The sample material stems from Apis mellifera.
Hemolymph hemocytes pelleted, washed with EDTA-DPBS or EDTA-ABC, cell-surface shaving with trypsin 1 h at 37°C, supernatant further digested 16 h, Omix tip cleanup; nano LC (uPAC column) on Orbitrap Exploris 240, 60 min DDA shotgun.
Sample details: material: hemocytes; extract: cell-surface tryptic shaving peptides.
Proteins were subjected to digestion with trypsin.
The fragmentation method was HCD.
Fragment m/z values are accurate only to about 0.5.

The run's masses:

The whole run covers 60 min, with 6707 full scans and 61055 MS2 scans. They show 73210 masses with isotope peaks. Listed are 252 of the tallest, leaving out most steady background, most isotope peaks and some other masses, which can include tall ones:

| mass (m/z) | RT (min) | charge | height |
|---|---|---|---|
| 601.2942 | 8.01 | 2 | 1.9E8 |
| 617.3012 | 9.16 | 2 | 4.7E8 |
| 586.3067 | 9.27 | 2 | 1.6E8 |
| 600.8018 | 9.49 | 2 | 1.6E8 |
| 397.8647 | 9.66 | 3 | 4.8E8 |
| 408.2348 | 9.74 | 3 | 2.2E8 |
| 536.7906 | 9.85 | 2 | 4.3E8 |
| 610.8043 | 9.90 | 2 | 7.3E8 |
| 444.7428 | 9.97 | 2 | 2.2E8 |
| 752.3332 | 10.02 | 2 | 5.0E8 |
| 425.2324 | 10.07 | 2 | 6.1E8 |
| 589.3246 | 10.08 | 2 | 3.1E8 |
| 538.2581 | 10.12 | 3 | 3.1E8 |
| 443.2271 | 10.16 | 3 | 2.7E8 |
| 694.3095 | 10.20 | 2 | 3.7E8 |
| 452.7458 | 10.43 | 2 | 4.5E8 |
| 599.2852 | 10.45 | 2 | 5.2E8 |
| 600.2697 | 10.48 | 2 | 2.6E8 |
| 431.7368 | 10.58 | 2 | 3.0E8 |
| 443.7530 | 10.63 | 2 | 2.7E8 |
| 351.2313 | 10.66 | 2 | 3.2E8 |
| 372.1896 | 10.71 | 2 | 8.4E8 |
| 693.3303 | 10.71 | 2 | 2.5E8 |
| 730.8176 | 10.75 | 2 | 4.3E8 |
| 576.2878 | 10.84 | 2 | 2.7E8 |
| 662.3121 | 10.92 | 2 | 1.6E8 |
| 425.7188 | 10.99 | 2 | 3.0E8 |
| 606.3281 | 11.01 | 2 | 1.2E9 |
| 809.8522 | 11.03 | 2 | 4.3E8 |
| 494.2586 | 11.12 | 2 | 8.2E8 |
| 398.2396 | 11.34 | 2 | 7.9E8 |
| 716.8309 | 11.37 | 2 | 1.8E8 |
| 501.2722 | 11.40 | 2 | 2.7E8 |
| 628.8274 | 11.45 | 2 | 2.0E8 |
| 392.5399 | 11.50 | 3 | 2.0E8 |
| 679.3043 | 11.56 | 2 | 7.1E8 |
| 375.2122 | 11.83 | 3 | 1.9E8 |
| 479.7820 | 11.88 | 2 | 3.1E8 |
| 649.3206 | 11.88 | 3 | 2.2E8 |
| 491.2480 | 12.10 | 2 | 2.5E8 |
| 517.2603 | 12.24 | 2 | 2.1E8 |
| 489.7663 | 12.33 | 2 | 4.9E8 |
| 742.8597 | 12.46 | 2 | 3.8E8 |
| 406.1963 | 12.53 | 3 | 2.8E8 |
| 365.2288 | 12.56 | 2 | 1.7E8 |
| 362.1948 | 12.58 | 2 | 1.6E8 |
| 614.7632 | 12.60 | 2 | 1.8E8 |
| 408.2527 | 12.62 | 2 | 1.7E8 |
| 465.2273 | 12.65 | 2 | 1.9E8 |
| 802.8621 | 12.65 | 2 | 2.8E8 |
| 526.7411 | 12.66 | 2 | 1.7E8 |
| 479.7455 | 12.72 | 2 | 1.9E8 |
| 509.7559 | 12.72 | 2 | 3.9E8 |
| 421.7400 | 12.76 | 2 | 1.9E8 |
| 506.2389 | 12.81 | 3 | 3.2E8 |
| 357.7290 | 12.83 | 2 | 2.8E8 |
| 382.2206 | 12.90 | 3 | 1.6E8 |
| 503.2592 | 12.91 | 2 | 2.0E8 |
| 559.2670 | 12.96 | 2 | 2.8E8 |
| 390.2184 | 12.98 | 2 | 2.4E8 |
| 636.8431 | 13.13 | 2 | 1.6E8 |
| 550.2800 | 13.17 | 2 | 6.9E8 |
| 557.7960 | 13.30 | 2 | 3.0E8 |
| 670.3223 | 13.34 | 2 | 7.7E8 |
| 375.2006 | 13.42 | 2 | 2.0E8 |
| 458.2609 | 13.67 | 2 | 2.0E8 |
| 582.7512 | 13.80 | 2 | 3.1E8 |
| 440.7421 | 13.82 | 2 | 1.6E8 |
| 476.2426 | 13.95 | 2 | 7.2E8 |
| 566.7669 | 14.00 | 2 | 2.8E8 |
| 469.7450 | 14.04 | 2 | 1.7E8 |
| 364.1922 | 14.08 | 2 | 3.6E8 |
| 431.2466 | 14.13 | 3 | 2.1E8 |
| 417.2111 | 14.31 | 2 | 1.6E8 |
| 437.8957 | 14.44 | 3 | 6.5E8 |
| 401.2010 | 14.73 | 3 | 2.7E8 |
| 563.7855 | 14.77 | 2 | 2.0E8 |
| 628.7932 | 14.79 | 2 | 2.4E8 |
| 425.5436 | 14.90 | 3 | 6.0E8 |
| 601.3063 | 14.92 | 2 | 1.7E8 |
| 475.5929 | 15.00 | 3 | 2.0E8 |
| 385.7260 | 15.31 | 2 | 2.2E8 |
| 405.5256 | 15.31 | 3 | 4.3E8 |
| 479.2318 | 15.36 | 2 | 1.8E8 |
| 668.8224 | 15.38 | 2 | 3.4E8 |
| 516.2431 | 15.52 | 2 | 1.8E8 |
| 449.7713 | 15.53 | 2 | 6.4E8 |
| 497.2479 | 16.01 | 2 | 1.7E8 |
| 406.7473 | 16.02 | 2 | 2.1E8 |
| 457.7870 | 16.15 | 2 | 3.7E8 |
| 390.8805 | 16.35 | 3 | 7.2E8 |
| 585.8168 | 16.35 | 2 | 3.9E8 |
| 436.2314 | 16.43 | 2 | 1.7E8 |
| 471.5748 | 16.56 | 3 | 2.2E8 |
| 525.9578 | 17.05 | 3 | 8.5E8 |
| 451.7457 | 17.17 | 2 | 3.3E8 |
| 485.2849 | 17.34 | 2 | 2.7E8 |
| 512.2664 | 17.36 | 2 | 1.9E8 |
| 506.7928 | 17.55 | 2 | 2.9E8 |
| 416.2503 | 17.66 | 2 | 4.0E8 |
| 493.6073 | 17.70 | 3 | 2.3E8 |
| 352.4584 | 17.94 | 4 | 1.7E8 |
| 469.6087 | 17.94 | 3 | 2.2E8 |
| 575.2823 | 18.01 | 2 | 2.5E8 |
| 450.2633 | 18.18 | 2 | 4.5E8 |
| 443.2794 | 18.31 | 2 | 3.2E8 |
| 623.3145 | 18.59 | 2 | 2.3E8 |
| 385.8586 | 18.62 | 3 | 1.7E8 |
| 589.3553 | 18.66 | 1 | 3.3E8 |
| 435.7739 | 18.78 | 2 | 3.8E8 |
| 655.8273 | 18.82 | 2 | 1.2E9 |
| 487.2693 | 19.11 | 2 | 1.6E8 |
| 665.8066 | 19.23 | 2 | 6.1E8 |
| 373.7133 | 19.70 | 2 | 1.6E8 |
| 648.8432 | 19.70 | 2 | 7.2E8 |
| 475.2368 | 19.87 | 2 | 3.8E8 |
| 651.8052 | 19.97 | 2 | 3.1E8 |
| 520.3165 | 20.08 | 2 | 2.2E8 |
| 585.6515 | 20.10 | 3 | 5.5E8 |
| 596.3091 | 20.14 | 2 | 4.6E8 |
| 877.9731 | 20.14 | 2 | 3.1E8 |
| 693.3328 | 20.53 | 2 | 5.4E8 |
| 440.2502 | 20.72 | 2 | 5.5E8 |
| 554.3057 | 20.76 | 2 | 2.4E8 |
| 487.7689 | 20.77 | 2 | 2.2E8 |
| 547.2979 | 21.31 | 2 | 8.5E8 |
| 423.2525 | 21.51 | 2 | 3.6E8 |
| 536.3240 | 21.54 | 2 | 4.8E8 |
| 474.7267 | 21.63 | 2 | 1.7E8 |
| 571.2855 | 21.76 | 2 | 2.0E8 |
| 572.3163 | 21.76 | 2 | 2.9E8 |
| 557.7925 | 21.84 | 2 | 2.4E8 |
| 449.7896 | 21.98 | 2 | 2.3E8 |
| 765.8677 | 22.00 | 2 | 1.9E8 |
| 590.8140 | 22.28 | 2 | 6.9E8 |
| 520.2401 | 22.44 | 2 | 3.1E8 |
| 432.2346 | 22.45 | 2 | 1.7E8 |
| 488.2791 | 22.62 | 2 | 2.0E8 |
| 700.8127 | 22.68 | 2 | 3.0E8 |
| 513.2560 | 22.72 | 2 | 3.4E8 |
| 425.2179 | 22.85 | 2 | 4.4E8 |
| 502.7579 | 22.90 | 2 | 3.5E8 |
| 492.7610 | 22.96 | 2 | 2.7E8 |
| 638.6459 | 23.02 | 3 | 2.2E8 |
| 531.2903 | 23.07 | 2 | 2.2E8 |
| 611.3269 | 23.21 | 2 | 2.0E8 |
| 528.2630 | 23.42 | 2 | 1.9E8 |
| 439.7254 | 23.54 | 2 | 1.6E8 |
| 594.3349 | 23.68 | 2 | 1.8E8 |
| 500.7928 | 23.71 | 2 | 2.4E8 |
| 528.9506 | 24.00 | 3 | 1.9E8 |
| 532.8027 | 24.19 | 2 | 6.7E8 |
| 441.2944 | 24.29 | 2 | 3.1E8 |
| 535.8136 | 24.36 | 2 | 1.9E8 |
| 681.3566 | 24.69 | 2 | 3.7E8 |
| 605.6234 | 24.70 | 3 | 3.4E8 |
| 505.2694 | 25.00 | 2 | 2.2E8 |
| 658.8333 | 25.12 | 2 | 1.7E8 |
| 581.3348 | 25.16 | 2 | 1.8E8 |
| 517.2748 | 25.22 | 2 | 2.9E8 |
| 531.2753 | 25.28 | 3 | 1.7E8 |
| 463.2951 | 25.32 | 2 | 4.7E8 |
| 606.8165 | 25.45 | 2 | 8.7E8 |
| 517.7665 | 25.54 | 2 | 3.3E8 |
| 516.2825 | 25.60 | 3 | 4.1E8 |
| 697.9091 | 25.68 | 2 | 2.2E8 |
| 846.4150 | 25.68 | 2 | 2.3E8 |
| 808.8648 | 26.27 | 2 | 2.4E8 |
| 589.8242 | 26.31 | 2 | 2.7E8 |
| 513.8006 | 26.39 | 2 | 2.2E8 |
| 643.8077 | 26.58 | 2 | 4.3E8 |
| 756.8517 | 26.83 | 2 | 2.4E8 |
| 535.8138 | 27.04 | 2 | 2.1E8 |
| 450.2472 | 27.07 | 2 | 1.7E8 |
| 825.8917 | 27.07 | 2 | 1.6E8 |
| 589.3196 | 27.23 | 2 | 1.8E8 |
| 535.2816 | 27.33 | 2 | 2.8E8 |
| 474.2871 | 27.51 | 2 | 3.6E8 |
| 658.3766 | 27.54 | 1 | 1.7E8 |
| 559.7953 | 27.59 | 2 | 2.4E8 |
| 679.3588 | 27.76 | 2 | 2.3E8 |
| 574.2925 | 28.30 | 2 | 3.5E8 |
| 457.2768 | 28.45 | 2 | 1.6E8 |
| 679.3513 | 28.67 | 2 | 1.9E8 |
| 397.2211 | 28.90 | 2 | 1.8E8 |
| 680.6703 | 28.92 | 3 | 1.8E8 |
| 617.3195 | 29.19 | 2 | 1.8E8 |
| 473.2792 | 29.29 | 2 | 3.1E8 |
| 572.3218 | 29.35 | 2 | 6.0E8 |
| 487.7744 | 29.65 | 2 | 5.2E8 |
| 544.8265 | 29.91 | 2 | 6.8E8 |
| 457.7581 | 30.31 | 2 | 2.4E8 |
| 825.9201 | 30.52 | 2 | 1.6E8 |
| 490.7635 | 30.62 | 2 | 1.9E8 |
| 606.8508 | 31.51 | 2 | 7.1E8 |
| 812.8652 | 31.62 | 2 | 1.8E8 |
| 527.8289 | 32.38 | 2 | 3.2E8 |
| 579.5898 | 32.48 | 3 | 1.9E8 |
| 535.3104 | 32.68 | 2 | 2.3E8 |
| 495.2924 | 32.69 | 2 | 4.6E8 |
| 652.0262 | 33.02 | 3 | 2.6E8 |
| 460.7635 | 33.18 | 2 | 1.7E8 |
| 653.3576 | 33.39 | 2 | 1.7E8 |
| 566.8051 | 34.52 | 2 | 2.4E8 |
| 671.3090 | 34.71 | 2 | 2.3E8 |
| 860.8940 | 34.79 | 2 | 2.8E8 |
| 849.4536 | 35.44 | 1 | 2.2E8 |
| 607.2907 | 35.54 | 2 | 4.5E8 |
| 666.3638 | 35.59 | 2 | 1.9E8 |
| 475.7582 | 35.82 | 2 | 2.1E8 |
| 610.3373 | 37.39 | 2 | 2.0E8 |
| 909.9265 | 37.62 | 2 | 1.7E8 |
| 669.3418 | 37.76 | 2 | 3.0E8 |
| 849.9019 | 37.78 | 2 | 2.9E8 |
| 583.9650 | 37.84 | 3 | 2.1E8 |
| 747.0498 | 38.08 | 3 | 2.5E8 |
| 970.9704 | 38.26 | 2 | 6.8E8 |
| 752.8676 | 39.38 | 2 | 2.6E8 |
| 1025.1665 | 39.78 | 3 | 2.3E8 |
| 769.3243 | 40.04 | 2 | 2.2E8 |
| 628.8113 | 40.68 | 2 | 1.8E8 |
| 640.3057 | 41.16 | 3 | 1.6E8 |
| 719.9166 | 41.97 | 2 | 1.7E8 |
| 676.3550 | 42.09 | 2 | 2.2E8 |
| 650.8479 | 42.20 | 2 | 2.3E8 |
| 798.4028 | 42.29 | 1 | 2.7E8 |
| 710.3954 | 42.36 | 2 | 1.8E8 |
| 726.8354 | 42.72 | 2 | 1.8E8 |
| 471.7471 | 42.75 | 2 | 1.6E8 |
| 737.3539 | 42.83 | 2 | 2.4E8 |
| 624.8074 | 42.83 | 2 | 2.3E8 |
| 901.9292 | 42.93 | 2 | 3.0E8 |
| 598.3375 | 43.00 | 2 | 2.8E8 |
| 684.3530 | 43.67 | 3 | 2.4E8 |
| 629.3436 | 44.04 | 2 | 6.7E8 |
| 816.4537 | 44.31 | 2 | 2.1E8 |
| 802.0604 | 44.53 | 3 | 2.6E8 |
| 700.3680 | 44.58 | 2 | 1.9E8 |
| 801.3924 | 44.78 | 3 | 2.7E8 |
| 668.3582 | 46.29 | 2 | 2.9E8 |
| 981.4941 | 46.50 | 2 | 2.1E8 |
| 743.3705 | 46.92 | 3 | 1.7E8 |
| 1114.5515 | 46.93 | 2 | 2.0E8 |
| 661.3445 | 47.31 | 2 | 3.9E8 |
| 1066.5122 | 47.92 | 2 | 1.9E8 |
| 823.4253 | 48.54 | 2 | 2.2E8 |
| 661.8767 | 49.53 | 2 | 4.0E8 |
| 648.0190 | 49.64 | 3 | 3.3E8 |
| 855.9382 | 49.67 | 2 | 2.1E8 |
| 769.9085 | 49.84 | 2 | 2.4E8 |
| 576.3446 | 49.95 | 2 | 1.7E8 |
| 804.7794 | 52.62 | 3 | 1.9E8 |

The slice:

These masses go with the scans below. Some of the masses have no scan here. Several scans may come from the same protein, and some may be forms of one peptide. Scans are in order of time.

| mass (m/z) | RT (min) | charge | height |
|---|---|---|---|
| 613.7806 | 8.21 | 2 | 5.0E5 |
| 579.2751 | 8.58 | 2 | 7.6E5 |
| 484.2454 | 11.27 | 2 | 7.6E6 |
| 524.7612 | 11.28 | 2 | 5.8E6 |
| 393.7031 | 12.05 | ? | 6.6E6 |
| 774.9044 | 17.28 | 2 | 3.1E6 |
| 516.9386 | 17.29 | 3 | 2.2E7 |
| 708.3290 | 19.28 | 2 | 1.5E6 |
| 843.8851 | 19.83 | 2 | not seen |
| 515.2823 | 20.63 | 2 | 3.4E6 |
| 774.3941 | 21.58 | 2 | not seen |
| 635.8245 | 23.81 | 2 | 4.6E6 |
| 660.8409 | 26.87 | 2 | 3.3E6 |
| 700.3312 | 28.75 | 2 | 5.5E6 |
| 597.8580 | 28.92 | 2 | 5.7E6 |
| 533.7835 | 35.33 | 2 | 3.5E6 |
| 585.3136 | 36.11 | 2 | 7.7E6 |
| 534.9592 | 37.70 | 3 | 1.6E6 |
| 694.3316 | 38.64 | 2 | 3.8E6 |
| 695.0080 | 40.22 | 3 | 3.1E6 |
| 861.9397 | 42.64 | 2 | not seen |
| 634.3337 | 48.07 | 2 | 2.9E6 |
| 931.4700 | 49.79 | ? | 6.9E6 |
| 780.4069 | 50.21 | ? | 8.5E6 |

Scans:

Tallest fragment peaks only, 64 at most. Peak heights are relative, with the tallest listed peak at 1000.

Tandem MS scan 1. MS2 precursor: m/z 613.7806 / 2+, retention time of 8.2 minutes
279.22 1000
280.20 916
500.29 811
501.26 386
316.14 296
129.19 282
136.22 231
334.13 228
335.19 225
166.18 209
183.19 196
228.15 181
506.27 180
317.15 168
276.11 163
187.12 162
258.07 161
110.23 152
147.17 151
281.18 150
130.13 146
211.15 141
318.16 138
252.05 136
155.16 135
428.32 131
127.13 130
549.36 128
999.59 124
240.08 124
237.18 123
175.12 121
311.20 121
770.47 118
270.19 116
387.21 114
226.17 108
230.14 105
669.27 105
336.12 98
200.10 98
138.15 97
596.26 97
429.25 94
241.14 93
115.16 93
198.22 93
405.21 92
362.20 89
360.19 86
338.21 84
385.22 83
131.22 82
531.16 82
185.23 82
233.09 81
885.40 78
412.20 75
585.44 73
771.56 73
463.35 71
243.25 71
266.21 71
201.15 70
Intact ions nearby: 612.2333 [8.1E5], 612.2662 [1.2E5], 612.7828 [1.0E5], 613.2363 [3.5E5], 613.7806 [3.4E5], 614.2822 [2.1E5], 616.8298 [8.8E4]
Best hit: LNNDTYTEEK - 0.99
Assigned peaks: 500.29: y8^2, 129.19: y1-H2O, 136.22: Imm-Y, 228.15: b2, 506.27: y4, 276.11: y2, 258.07: y2-H2O, 147.17: y1, 211.15: b2-NH3, 999.59: y8, 770.47: y6, 387.21: y3-H2O, 669.27: y5, 200.10: a2, 405.21: y3, 885.40: y7, 771.56: y6+i

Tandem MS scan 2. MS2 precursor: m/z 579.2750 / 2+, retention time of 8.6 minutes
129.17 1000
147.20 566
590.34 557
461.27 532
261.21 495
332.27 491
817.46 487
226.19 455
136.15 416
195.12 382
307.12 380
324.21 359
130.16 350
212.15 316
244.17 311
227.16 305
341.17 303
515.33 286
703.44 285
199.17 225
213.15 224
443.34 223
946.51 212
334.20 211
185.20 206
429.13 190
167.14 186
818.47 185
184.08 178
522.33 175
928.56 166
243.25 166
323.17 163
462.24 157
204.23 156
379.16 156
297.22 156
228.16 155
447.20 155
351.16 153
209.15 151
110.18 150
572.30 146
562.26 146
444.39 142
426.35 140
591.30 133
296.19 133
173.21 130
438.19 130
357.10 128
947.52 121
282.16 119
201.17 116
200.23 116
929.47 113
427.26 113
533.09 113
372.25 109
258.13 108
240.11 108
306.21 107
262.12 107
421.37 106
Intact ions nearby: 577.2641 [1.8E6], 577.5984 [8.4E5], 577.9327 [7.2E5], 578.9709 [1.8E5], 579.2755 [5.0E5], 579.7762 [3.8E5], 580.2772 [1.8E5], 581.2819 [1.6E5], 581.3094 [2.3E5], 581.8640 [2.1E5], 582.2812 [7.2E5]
Best hit: NPENLEEANK - 0.99
Assigned peaks: 129.17: y1-H2O, 147.20: y1, 590.34: y5, 461.27: y4, 261.21: y2, 332.27: y3, 817.46: y7, 195.12: b2-NH3, 324.21: b3-NH3, 212.15: b2, 244.17: y2-NH3, 341.17: b3, 703.44: y6, 946.51: y8, 818.47: y7+i, 184.08: a2, 522.33: y9^2, 243.25: y2-H2O, 323.17: b3-H2O, 462.24: y4+i, 572.30: y5-H2O, 591.30: y5+i, 438.19: b4-NH3, 947.52: y8+i

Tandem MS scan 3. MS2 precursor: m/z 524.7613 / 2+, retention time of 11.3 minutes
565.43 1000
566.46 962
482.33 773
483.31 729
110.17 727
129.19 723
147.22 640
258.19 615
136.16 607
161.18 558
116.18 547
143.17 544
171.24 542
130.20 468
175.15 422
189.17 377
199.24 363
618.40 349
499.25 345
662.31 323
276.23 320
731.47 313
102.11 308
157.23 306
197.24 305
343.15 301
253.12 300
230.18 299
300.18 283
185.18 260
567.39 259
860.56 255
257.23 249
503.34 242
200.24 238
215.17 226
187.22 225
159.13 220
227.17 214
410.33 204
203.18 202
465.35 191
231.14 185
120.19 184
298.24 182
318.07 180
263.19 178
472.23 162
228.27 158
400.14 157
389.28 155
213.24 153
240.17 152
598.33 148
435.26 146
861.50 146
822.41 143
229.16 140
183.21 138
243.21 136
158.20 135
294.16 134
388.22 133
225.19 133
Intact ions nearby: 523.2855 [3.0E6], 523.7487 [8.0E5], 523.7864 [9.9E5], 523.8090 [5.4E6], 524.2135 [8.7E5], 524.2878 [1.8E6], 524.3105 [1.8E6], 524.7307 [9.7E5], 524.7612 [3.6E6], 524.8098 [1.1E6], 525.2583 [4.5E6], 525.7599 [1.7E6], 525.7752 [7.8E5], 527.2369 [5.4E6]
Best hit: STEIDNIEK - 0.99
Assigned peaks: 129.19: y1-H2O, 147.22: y1, 161.18: a2, 171.24: b2-H2O, 189.17: b2, 618.40: y5, 276.23: y2, 731.47: y6, 300.18: b3-H2O, 860.56: y7, 503.34: y4, 318.07: b3, 389.28: y3, 861.50: y7+i

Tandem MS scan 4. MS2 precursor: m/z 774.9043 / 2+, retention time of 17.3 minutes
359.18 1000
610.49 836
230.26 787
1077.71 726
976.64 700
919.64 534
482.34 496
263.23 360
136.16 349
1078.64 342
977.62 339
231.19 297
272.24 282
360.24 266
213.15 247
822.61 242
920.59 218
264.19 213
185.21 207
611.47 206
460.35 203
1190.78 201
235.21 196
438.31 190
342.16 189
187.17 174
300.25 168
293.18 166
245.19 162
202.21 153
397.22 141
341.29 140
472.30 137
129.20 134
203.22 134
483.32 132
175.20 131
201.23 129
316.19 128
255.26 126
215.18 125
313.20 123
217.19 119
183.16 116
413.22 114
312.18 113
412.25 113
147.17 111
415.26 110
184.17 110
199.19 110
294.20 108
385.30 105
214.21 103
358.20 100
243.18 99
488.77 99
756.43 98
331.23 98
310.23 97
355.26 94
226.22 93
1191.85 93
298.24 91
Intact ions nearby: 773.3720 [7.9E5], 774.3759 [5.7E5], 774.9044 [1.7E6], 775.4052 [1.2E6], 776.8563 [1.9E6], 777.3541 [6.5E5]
Best hit: NDELTGPPDKPLPR - 0.99
Assigned peaks: 359.18: b3, 610.49: y5, 230.26: b2, 1077.71: y10, 976.64: y9, 919.64: y8, 482.34: y4, 1078.64: y10+i, 977.62: y9+i, 272.24: y2, 360.24: b3+i, 213.15: b2-NH3, 822.61: y7, 920.59: y8+i, 611.47: y5+i, 460.35: y8^2, 1190.78: y11, 342.16: b3-NH3, 202.21: a2, 472.30: b4, 483.32: y4+i, 175.20: y1, 255.26: y2-NH3, 385.30: y3, 331.23: a3, 1191.85: y11+i

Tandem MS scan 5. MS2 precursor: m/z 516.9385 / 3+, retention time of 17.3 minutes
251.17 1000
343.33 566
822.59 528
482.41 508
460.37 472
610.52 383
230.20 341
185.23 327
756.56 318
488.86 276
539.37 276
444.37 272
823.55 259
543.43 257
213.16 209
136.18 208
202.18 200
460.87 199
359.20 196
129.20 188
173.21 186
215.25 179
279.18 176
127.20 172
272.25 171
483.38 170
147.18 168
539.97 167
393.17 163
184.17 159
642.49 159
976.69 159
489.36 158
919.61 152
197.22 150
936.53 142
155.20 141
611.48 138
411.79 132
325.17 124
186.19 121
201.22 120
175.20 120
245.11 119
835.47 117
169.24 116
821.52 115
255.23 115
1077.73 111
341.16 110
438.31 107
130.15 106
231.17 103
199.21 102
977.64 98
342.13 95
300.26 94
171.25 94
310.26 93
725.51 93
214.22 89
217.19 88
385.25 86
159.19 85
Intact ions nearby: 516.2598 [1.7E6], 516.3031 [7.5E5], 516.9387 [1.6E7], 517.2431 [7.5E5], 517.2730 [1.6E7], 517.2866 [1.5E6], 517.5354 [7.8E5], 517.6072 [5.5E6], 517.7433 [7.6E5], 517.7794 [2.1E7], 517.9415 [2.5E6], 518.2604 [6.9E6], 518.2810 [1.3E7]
The same neutral mass as scan 4, at another charge and at about the same time. Shared peaks include scan 4's y3, y4, y5, y7, y8, y8^2, y9 and y10.
Best hit: NDELTGPPDKPLPR - 0.99
Assigned peaks: 822.59: y7, 482.41: y4, 460.37: y8^2, 610.52: y5, 230.20: b2, 488.86: y9^2, 539.37: y10^2, 823.55: y7+i, 213.16: b2-NH3, 202.18: a2, 359.20: b3, 272.25: y2, 483.38: y4+i, 976.69: y9, 919.61: y8, 611.48: y5+i, 411.79: y7^2, 175.20: y1, 255.23: y2-NH3, 1077.73: y10, 341.16: b3-H2O, 977.64: y9+i, 725.51: y6, 385.25: y3

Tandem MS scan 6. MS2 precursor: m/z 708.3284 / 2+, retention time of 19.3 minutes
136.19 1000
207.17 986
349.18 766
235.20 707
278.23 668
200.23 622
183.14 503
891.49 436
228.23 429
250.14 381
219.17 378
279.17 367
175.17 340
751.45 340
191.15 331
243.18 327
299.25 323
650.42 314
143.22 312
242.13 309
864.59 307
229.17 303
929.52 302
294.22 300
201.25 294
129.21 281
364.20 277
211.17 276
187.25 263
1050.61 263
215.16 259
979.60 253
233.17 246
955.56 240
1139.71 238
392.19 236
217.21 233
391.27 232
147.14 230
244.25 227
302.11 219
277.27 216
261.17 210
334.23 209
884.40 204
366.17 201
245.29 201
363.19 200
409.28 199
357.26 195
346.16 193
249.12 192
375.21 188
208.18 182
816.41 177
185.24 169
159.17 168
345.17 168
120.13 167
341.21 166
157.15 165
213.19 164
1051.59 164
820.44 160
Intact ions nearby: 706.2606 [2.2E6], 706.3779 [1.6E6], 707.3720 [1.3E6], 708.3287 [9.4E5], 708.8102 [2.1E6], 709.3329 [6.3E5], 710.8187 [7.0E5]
Best hit: SM[Oxidation]MADLTSSTISR - 0.50; else SMM[Oxidation]ADLTSSTISR - 0.45
The fragments leave the site open.
Assigned peaks (best match): 207.17: a2, 235.20: b2, 175.17: y1, 751.45: y7, 650.42: y6, 864.59: y8, 1050.61: y10, 979.60: y9, 217.21: b2-H2O, 366.17: b3, 409.28: a4, 357.26: y3-H2O, 375.21: y3, 157.15: y1-H2O, 1051.59: y10+i

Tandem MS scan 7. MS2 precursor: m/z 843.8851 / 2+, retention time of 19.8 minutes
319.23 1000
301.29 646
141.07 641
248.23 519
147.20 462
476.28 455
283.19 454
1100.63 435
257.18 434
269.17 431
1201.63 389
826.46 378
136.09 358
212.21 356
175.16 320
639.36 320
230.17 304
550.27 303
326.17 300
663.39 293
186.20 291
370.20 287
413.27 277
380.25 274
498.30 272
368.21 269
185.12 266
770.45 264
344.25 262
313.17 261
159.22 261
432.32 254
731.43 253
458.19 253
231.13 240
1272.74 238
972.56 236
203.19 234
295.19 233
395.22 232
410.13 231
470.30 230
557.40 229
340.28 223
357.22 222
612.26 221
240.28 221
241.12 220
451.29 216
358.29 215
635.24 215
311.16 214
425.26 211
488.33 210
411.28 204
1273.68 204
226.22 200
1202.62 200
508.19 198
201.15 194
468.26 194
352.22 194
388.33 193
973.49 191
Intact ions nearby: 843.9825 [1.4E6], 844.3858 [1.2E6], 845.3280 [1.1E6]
Best hit: GTQGAATGASDMYDITK - 0.99
Assigned peaks: 141.07: b2-H2O, 248.23: y2, 147.20: y1, 476.28: y4, 1100.63: y10, 269.17: b3-H2O, 1201.63: y11, 136.09: Imm-Y, 639.36: y5, 230.17: y2-H2O, 326.17: b4-H2O, 770.45: y6, 344.25: b4, 159.22: b2, 1272.74: y12, 972.56: y8, 1273.68: y12+i, 1202.62: y11+i, 468.26: b6-H2O

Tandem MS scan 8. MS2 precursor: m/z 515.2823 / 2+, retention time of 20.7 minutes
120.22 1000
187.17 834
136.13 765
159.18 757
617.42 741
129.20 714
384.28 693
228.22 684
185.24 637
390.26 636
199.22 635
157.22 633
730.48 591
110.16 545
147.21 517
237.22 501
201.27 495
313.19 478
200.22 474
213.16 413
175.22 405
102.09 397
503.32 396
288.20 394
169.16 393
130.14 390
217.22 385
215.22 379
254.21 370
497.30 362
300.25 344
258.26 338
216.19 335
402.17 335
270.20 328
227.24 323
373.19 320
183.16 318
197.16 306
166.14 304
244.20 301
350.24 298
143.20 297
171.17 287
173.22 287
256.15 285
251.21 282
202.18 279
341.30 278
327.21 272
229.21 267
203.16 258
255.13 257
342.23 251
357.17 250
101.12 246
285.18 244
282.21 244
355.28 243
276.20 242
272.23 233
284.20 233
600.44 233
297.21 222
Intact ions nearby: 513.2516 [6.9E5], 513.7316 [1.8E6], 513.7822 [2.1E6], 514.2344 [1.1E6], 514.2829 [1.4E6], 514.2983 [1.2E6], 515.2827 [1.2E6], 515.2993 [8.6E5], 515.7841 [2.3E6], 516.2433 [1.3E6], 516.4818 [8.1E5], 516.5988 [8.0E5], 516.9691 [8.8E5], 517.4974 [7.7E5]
Best hit: EGILNINEK - 0.99
Assigned peaks: 187.17: b2, 159.18: a2, 617.42: y5, 129.20: y1-H2O, 390.26: y3, 730.48: y6, 147.21: y1, 102.09: a1, 503.32: y4, 169.16: b2-H2O, 300.25: b3, 282.21: b3-H2O, 276.20: y2, 272.23: a3

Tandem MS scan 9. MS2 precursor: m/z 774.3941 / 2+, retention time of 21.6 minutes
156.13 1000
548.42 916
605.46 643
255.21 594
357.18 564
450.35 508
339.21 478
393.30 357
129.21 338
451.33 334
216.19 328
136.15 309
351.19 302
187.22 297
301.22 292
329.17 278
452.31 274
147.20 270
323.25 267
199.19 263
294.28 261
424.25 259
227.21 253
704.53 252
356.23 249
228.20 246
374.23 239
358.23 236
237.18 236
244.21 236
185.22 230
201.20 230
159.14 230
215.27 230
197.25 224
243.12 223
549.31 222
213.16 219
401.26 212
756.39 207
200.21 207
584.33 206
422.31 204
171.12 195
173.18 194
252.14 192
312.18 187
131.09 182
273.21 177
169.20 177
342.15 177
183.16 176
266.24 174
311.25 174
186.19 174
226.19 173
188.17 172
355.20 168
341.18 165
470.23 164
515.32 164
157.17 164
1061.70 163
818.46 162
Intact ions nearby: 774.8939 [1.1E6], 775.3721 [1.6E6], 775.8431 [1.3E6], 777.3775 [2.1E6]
Best hit: QSGTLDQNVGPPVVH - 0.99
Assigned peaks: 156.13: y1, 548.42: y5, 605.46: y6, 255.21: y2, 357.18: b4-NH3, 216.19: b2, 199.19: b2-NH3, 704.53: y7, 356.23: b4-H2O, 374.23: b4, 237.18: y2-H2O, 549.31: y5+i, 584.33: b6-H2O, 273.21: b3, 470.23: b5-NH3, 1061.70: y10, 818.46: y8

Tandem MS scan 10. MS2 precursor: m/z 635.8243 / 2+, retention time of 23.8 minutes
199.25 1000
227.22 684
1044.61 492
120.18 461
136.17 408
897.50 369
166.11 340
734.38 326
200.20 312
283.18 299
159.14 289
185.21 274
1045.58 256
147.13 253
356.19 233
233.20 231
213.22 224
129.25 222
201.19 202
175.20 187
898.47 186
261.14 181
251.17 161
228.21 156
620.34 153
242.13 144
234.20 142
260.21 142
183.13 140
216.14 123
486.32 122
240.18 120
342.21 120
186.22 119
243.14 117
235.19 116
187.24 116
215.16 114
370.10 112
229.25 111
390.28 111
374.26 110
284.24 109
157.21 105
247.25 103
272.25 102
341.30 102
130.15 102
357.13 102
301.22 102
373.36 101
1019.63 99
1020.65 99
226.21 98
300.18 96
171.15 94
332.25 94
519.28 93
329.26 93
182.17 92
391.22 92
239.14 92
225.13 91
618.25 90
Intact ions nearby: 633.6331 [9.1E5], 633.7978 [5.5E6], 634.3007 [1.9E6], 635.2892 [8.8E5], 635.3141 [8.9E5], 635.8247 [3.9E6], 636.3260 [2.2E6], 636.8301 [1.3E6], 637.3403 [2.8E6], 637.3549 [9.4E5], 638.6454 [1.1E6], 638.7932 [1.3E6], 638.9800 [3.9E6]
Best hit: ILFYNTETNR - 0.99
Assigned peaks: 199.25: a2, 227.22: b2, 1044.61: y8, 120.18: Imm-F, 136.17: Imm-Y, 897.50: y7, 734.38: y6, 1045.58: y8+i, 356.19: b3-H2O, 175.20: y1, 898.47: y7+i, 620.34: y5, 390.28: y3, 374.26: b3, 157.21: y1-H2O, 519.28: y4

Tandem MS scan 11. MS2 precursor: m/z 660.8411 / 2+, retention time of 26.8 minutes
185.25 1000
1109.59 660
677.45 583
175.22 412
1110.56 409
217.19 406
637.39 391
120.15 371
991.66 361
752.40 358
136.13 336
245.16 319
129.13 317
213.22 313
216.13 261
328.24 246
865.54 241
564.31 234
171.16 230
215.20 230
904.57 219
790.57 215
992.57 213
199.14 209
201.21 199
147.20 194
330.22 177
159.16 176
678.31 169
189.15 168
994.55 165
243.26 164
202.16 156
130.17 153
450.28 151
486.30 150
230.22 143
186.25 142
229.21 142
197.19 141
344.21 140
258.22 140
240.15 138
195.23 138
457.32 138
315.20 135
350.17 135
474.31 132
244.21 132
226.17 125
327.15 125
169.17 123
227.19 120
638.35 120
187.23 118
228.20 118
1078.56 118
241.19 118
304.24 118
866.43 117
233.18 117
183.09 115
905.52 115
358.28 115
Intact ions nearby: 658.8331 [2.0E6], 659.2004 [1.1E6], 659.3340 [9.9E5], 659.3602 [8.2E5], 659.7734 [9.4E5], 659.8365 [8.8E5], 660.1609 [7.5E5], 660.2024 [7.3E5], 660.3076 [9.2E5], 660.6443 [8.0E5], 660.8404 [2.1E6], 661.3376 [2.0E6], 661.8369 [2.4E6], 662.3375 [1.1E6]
Best hit: TDISNIINSSTR - 0.99
Assigned peaks: 677.45: y6, 175.22: y1, 217.19: b2, 991.66: y9, 564.31: y5, 904.57: y8, 790.57: y7, 992.57: y9+i, 199.14: b2-H2O, 330.22: b3, 678.31: y6+i, 189.15: a2, 450.28: y4, 258.22: y2-H2O, 905.52: y8+i

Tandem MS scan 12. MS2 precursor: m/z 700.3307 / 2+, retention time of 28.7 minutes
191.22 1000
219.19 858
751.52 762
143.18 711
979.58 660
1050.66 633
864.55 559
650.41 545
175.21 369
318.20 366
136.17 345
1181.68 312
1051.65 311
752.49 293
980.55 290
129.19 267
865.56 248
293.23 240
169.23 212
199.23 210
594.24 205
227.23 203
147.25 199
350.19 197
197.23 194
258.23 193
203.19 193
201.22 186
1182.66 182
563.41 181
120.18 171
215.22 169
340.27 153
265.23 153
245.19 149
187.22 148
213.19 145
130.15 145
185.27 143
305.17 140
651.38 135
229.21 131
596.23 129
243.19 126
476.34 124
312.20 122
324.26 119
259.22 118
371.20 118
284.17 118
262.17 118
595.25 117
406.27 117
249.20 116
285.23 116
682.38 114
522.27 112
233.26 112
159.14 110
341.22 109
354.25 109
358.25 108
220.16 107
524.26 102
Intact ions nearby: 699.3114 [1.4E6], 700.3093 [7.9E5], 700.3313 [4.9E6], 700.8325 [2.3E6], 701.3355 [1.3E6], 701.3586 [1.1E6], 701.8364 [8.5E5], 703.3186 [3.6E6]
Best hit: SMMADLTSSTISR - 0.99
Assigned peaks: 191.22: a2, 219.19: b2, 751.52: y7, 979.58: y9, 1050.66: y10, 864.55: y8, 650.41: y6, 175.21: y1, 1181.68: y11, 1051.65: y10+i, 752.49: y7+i, 980.55: y9+i, 865.56: y8+i, 350.19: b3, 201.22: b2-H2O, 1182.66: y11+i, 563.41: y5, 245.19: y2-NH3, 651.38: y6+i, 476.34: y4, 262.17: y2, 358.25: y3-NH3

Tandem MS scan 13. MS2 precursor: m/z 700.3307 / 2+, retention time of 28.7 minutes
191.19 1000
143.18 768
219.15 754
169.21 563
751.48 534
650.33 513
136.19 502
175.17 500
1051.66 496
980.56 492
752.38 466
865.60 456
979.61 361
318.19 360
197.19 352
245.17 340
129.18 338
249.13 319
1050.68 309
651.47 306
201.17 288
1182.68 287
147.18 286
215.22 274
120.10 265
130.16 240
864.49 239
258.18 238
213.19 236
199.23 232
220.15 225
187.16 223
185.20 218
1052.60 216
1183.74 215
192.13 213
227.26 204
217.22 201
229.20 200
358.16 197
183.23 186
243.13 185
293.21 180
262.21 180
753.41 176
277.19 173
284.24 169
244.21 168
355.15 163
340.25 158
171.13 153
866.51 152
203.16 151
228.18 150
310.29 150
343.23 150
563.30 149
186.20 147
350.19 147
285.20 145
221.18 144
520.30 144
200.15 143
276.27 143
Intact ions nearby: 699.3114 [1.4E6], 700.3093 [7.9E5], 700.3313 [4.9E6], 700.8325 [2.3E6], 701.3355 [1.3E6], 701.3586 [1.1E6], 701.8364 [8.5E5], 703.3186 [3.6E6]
Same precursor as scan 12 and at about the same time. Shared peaks include scan 12's y1, y2, y5, y6, y7, y8, y9 and y10.
Best hit: SMMADLTSSTISR - 0.99
Assigned peaks: 191.19: a2, 219.15: b2, 751.48: y7, 650.33: y6, 175.17: y1, 979.61: y9, 245.17: y2-NH3, 1050.68: y10, 201.17: b2-H2O, 864.49: y8, 262.21: y2, 563.30: y5, 350.19: b3

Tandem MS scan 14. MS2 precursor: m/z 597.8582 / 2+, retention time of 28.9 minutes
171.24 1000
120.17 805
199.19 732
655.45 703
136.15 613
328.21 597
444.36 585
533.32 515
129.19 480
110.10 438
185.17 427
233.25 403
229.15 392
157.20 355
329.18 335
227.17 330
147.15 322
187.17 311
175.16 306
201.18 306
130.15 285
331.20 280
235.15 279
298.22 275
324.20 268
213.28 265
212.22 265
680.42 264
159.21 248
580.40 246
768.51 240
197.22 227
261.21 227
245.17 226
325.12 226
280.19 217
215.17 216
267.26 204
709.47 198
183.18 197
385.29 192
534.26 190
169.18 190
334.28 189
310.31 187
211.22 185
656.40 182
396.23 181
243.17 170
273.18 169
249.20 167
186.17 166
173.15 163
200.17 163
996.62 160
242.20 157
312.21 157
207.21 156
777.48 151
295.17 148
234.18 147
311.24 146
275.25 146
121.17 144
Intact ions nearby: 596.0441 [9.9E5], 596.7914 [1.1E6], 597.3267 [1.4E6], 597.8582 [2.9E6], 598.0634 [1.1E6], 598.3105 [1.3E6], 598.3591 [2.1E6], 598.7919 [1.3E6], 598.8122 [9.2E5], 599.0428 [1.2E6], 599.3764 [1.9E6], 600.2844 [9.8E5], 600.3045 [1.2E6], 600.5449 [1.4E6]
Best hit: VVEVLPNPSLK - 0.99
Assigned peaks: 171.24: a2, 199.19: b2, 655.45: y6, 328.21: b3, 444.36: y4, 129.19: y1-H2O, 147.15: y1, 768.51: y7, 310.31: b3-H2O, 656.40: y6+i, 243.17: y2-NH3, 996.62: y9, 242.20: y2-H2O

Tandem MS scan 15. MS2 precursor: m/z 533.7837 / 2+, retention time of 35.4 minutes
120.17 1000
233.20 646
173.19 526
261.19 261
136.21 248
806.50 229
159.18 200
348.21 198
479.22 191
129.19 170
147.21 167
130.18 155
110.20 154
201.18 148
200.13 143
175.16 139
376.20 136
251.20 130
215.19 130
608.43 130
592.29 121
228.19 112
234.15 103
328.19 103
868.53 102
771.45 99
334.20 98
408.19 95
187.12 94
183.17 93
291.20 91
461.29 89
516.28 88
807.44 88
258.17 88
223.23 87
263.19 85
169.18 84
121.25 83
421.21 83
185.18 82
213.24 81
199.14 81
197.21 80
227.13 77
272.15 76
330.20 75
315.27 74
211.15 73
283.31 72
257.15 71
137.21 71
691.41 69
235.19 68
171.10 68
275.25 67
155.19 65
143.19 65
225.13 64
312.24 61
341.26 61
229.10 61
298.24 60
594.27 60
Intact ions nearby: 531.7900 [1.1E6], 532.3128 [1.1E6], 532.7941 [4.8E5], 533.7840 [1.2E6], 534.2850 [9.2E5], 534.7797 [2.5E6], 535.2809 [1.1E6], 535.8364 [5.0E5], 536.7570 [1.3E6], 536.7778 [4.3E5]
Best hit: FLDVLMGGSK - 0.99
Assigned peaks: 233.20: a2, 261.19: b2, 806.50: y8, 348.21: y4 or a3, 479.22: y5, 129.19: y1-H2O, 147.21: y1, 376.20: b3, 592.29: y6, 234.15: y2, 291.20: y3, 807.44: y8+i, 330.20: y4-H2O

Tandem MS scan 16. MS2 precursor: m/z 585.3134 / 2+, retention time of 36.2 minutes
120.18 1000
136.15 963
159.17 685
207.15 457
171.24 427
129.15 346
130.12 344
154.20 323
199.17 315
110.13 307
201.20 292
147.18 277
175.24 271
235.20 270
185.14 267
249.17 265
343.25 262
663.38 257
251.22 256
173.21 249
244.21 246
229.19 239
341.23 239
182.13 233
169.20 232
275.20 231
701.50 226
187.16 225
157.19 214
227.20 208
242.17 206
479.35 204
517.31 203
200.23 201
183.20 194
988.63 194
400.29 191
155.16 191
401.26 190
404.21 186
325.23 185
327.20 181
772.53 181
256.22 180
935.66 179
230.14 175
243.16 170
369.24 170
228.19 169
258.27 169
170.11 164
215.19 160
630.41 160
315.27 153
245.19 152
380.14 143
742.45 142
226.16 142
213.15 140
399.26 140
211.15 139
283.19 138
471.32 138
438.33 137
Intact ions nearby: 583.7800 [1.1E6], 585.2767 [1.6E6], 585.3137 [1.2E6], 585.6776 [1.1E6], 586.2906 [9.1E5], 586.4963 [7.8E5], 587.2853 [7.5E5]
Best hit: FSYAAIIEGAK - 0.99
Assigned peaks: 136.15: Imm-Y, 207.15: a2, 129.15: y1-H2O, 201.20: y2-NH3, 147.18: y1, 235.20: b2, 275.20: y3, 701.50: y7, 517.31: y5, 404.21: y4, 772.53: y8, 935.66: y9, 630.41: y6, 380.14: b3-H2O

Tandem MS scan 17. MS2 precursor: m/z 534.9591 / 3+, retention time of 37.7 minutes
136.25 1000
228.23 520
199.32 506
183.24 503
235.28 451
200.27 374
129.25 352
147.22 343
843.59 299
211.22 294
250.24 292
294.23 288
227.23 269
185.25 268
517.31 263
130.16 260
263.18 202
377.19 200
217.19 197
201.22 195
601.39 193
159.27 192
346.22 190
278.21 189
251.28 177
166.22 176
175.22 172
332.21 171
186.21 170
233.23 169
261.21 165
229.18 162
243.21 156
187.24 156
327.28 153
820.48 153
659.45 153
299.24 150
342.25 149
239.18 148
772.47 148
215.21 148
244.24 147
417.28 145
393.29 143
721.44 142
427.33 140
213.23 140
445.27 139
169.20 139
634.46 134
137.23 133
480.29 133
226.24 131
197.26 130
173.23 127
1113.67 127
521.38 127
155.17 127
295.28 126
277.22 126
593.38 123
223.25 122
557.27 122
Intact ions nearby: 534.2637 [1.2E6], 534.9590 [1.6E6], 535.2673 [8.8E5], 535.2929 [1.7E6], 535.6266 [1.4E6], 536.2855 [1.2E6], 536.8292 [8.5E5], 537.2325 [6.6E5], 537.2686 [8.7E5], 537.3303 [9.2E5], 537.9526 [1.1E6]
Best hit: LNYVLDNHLQVFK - 0.99
Assigned peaks: 136.25: Imm-Y, 228.23: b2, 129.25: y1-H2O, 147.22: y1, 211.22: b2-NH3, 294.23: y2, 393.29: y3, 634.46: y5, 197.26: y3^2, 1113.67: y9, 521.38: y4, 277.22: y2-NH3, 557.27: y9^2

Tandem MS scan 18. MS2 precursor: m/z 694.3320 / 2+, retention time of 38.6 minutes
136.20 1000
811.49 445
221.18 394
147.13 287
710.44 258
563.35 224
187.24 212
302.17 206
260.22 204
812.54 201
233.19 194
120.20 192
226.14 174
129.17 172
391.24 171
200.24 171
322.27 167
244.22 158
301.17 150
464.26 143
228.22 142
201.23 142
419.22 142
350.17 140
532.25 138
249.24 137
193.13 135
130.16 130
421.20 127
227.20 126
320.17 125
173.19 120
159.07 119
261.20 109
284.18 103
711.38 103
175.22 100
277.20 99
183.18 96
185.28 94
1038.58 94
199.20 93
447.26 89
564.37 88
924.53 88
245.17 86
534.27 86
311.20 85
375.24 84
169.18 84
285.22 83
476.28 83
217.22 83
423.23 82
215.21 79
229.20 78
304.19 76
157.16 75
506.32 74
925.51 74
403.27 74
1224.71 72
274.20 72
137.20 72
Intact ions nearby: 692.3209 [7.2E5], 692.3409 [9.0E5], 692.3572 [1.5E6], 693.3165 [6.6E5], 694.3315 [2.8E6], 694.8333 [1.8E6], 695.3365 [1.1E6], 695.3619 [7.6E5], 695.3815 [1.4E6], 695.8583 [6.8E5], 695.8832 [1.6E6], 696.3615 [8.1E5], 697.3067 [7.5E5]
Best hit: YGENITFGDMLK - 0.99
Assigned peaks: 811.49: y7, 221.18: b2, 147.13: y1, 710.44: y6, 563.35: y5, 260.22: y2, 812.54: y7+i, 120.20: Imm-F, 129.17: y1-H2O, 391.24: y3, 322.27: a3, 464.26: b4, 350.17: b3, 193.13: a2, 711.38: y6+i, 1038.58: y9, 447.26: b4-NH3, 564.37: y5+i, 924.53: y8, 506.32: y4

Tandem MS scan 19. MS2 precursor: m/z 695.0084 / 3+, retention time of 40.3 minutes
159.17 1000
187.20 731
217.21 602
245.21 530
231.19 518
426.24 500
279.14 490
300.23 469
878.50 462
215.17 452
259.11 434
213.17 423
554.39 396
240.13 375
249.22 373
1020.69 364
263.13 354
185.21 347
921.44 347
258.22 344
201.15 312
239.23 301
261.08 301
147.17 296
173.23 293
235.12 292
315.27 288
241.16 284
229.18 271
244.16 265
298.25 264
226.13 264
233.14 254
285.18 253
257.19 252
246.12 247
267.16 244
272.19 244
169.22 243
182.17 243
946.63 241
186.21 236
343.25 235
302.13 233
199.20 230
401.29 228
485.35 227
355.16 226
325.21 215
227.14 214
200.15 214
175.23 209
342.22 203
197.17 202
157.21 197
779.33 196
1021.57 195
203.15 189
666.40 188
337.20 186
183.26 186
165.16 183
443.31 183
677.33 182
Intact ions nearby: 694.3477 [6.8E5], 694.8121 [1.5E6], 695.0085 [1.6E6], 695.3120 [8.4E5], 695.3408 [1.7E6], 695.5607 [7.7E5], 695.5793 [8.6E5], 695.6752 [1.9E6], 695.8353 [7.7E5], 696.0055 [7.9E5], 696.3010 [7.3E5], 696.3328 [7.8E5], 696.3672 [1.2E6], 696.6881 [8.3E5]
Best hit: none found

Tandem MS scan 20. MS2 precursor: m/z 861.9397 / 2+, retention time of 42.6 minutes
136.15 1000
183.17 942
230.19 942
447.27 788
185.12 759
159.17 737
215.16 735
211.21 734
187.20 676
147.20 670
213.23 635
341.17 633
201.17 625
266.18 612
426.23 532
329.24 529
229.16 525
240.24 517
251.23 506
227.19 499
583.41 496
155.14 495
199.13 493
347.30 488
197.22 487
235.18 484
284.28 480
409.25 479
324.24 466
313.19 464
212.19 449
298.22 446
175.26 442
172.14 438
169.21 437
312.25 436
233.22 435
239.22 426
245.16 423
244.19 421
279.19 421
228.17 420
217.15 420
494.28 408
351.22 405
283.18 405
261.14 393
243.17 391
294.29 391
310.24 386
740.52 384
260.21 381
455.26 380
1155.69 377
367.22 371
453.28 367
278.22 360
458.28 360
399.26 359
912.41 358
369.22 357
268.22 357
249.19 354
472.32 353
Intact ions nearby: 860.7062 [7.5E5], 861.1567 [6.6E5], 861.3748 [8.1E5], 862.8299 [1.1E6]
Best hit: no confident match

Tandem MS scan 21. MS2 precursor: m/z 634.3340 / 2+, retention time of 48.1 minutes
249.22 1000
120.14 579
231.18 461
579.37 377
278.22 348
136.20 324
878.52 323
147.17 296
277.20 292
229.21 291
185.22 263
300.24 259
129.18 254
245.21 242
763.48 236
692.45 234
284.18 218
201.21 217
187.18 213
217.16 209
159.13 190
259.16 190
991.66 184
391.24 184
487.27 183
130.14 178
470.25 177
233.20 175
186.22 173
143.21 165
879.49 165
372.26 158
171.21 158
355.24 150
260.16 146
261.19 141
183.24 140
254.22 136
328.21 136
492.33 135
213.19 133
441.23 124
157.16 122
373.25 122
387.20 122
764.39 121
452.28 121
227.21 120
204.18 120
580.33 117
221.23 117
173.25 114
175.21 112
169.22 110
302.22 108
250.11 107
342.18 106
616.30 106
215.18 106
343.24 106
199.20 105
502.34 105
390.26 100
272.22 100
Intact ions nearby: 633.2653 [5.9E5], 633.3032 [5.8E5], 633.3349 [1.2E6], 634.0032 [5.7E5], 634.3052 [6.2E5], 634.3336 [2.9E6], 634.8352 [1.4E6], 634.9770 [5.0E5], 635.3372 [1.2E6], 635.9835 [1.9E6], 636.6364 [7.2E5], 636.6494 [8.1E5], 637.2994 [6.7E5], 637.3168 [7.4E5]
Best hit: EFLDAISTIMK - 0.99
Assigned peaks: 249.22: a2, 120.14: Imm-F, 579.37: y5, 278.22: y2, 878.52: y8, 147.17: y1, 277.20: b2, 129.18: y1-H2O, 763.48: y7, 692.45: y6, 259.16: b2-H2O, 991.66: y9, 391.24: y3, 487.27: b4-H2O, 879.49: y8+i, 372.26: b3-H2O, 492.33: y4, 764.39: y7+i, 580.33: y5+i, 390.26: b3

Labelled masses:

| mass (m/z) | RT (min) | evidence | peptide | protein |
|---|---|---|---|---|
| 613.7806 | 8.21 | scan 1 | LNNDTYTEEK | Nucleolar protein 11 (A0A7M7G0H9) |
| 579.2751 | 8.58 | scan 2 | NPENLEEANK | DnaJ homolog subfamily B member 6 isoform X2 (A0A7M7GWN2) |
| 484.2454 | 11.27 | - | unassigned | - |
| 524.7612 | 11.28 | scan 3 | STEIDNIEK | Poly(A) RNA polymerase, mitochondrial isoform X1 (A0A7M7GS28) |
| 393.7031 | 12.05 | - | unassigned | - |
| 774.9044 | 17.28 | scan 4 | NDELTGPPDKPLPR | Abasic site processing protein HMCES (A0A7M7GXF1) |
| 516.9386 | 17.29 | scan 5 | NDELTGPPDKPLPR | Abasic site processing protein HMCES (A0A7M7GXF1) |
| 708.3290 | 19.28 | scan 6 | SM[Oxidation]MADLTSSTISR (site uncertain) | Abasic site processing protein HMCES (A0A7M7GXF1) |
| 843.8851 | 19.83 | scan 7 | GTQGAATGASDMYDITK | Signal recognition particle subunit SRP72 (A0A7M7MU73) |
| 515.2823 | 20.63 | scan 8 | EGILNINEK | Nucleolar protein 11 (A0A7M7G0H9) |
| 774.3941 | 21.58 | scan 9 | QSGTLDQNVGPPVVH | Abasic site processing protein HMCES (A0A7M7GXF1) |
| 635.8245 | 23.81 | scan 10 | ILFYNTETNR | Poly(A) RNA polymerase, mitochondrial isoform X1 (A0A7M7GS28) |
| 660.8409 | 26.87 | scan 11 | TDISNIINSSTR | Poly(A) RNA polymerase, mitochondrial isoform X1 (A0A7M7GS28) |
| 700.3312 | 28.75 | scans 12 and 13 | SMMADLTSSTISR | Abasic site processing protein HMCES (A0A7M7GXF1) |
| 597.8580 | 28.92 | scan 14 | VVEVLPNPSLK | Signal recognition particle subunit SRP72 (A0A7M7MU73) |
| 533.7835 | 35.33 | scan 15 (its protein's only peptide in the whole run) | FLDVLMGGSK | RRP15-like protein (A0A7M7GMF2) (rests on one peptide) |
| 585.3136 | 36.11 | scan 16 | FSYAAIIEGAK | Abasic site processing protein HMCES (A0A7M7GXF1) |
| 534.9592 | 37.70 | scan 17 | LNYVLDNHLQVFK | Nucleolar protein 11 (A0A7M7G0H9) |
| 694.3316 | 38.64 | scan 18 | YGENITFGDMLK | Poly(A) RNA polymerase, mitochondrial isoform X1 (A0A7M7GS28) |
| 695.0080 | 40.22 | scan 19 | unassigned | - |
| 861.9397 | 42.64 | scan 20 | unassigned | - |
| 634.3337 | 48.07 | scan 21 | EFLDAISTIMK | Poly(A) RNA polymerase, mitochondrial isoform X1 (A0A7M7GS28) |
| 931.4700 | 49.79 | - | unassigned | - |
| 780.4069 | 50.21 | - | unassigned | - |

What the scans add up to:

- Scans 1, 8 and 17: 3 peptides of Nucleolar protein 11 (LOC727174, A0A7M7G0H9). These scans cover residues 140-148, 180-189 and 556-568 of its 605 residues.
- Scans 3, 10, 11, 18 and 21: 5 peptides of Poly(A) RNA polymerase, mitochondrial isoform X1 (LOC551561, A0A7M7GS28). These scans cover residues 45-56, 91-100, 237-248, 267-277 and 516-524 of its 556 residues.
- Scans 4, 5, 6, 9, 12, 13 and 16: 4 peptides of Abasic site processing protein HMCES (LOC408900, A0A7M7GXF1). These scans cover residues 503-517, 571-581 and 630-656 of its 783 residues.
- Scans 7 and 14: 2 peptides of Signal recognition particle subunit SRP72 (LOC726435, A0A7M7MU73). These scans cover residues 95-105 and 599-615 of its 655 residues.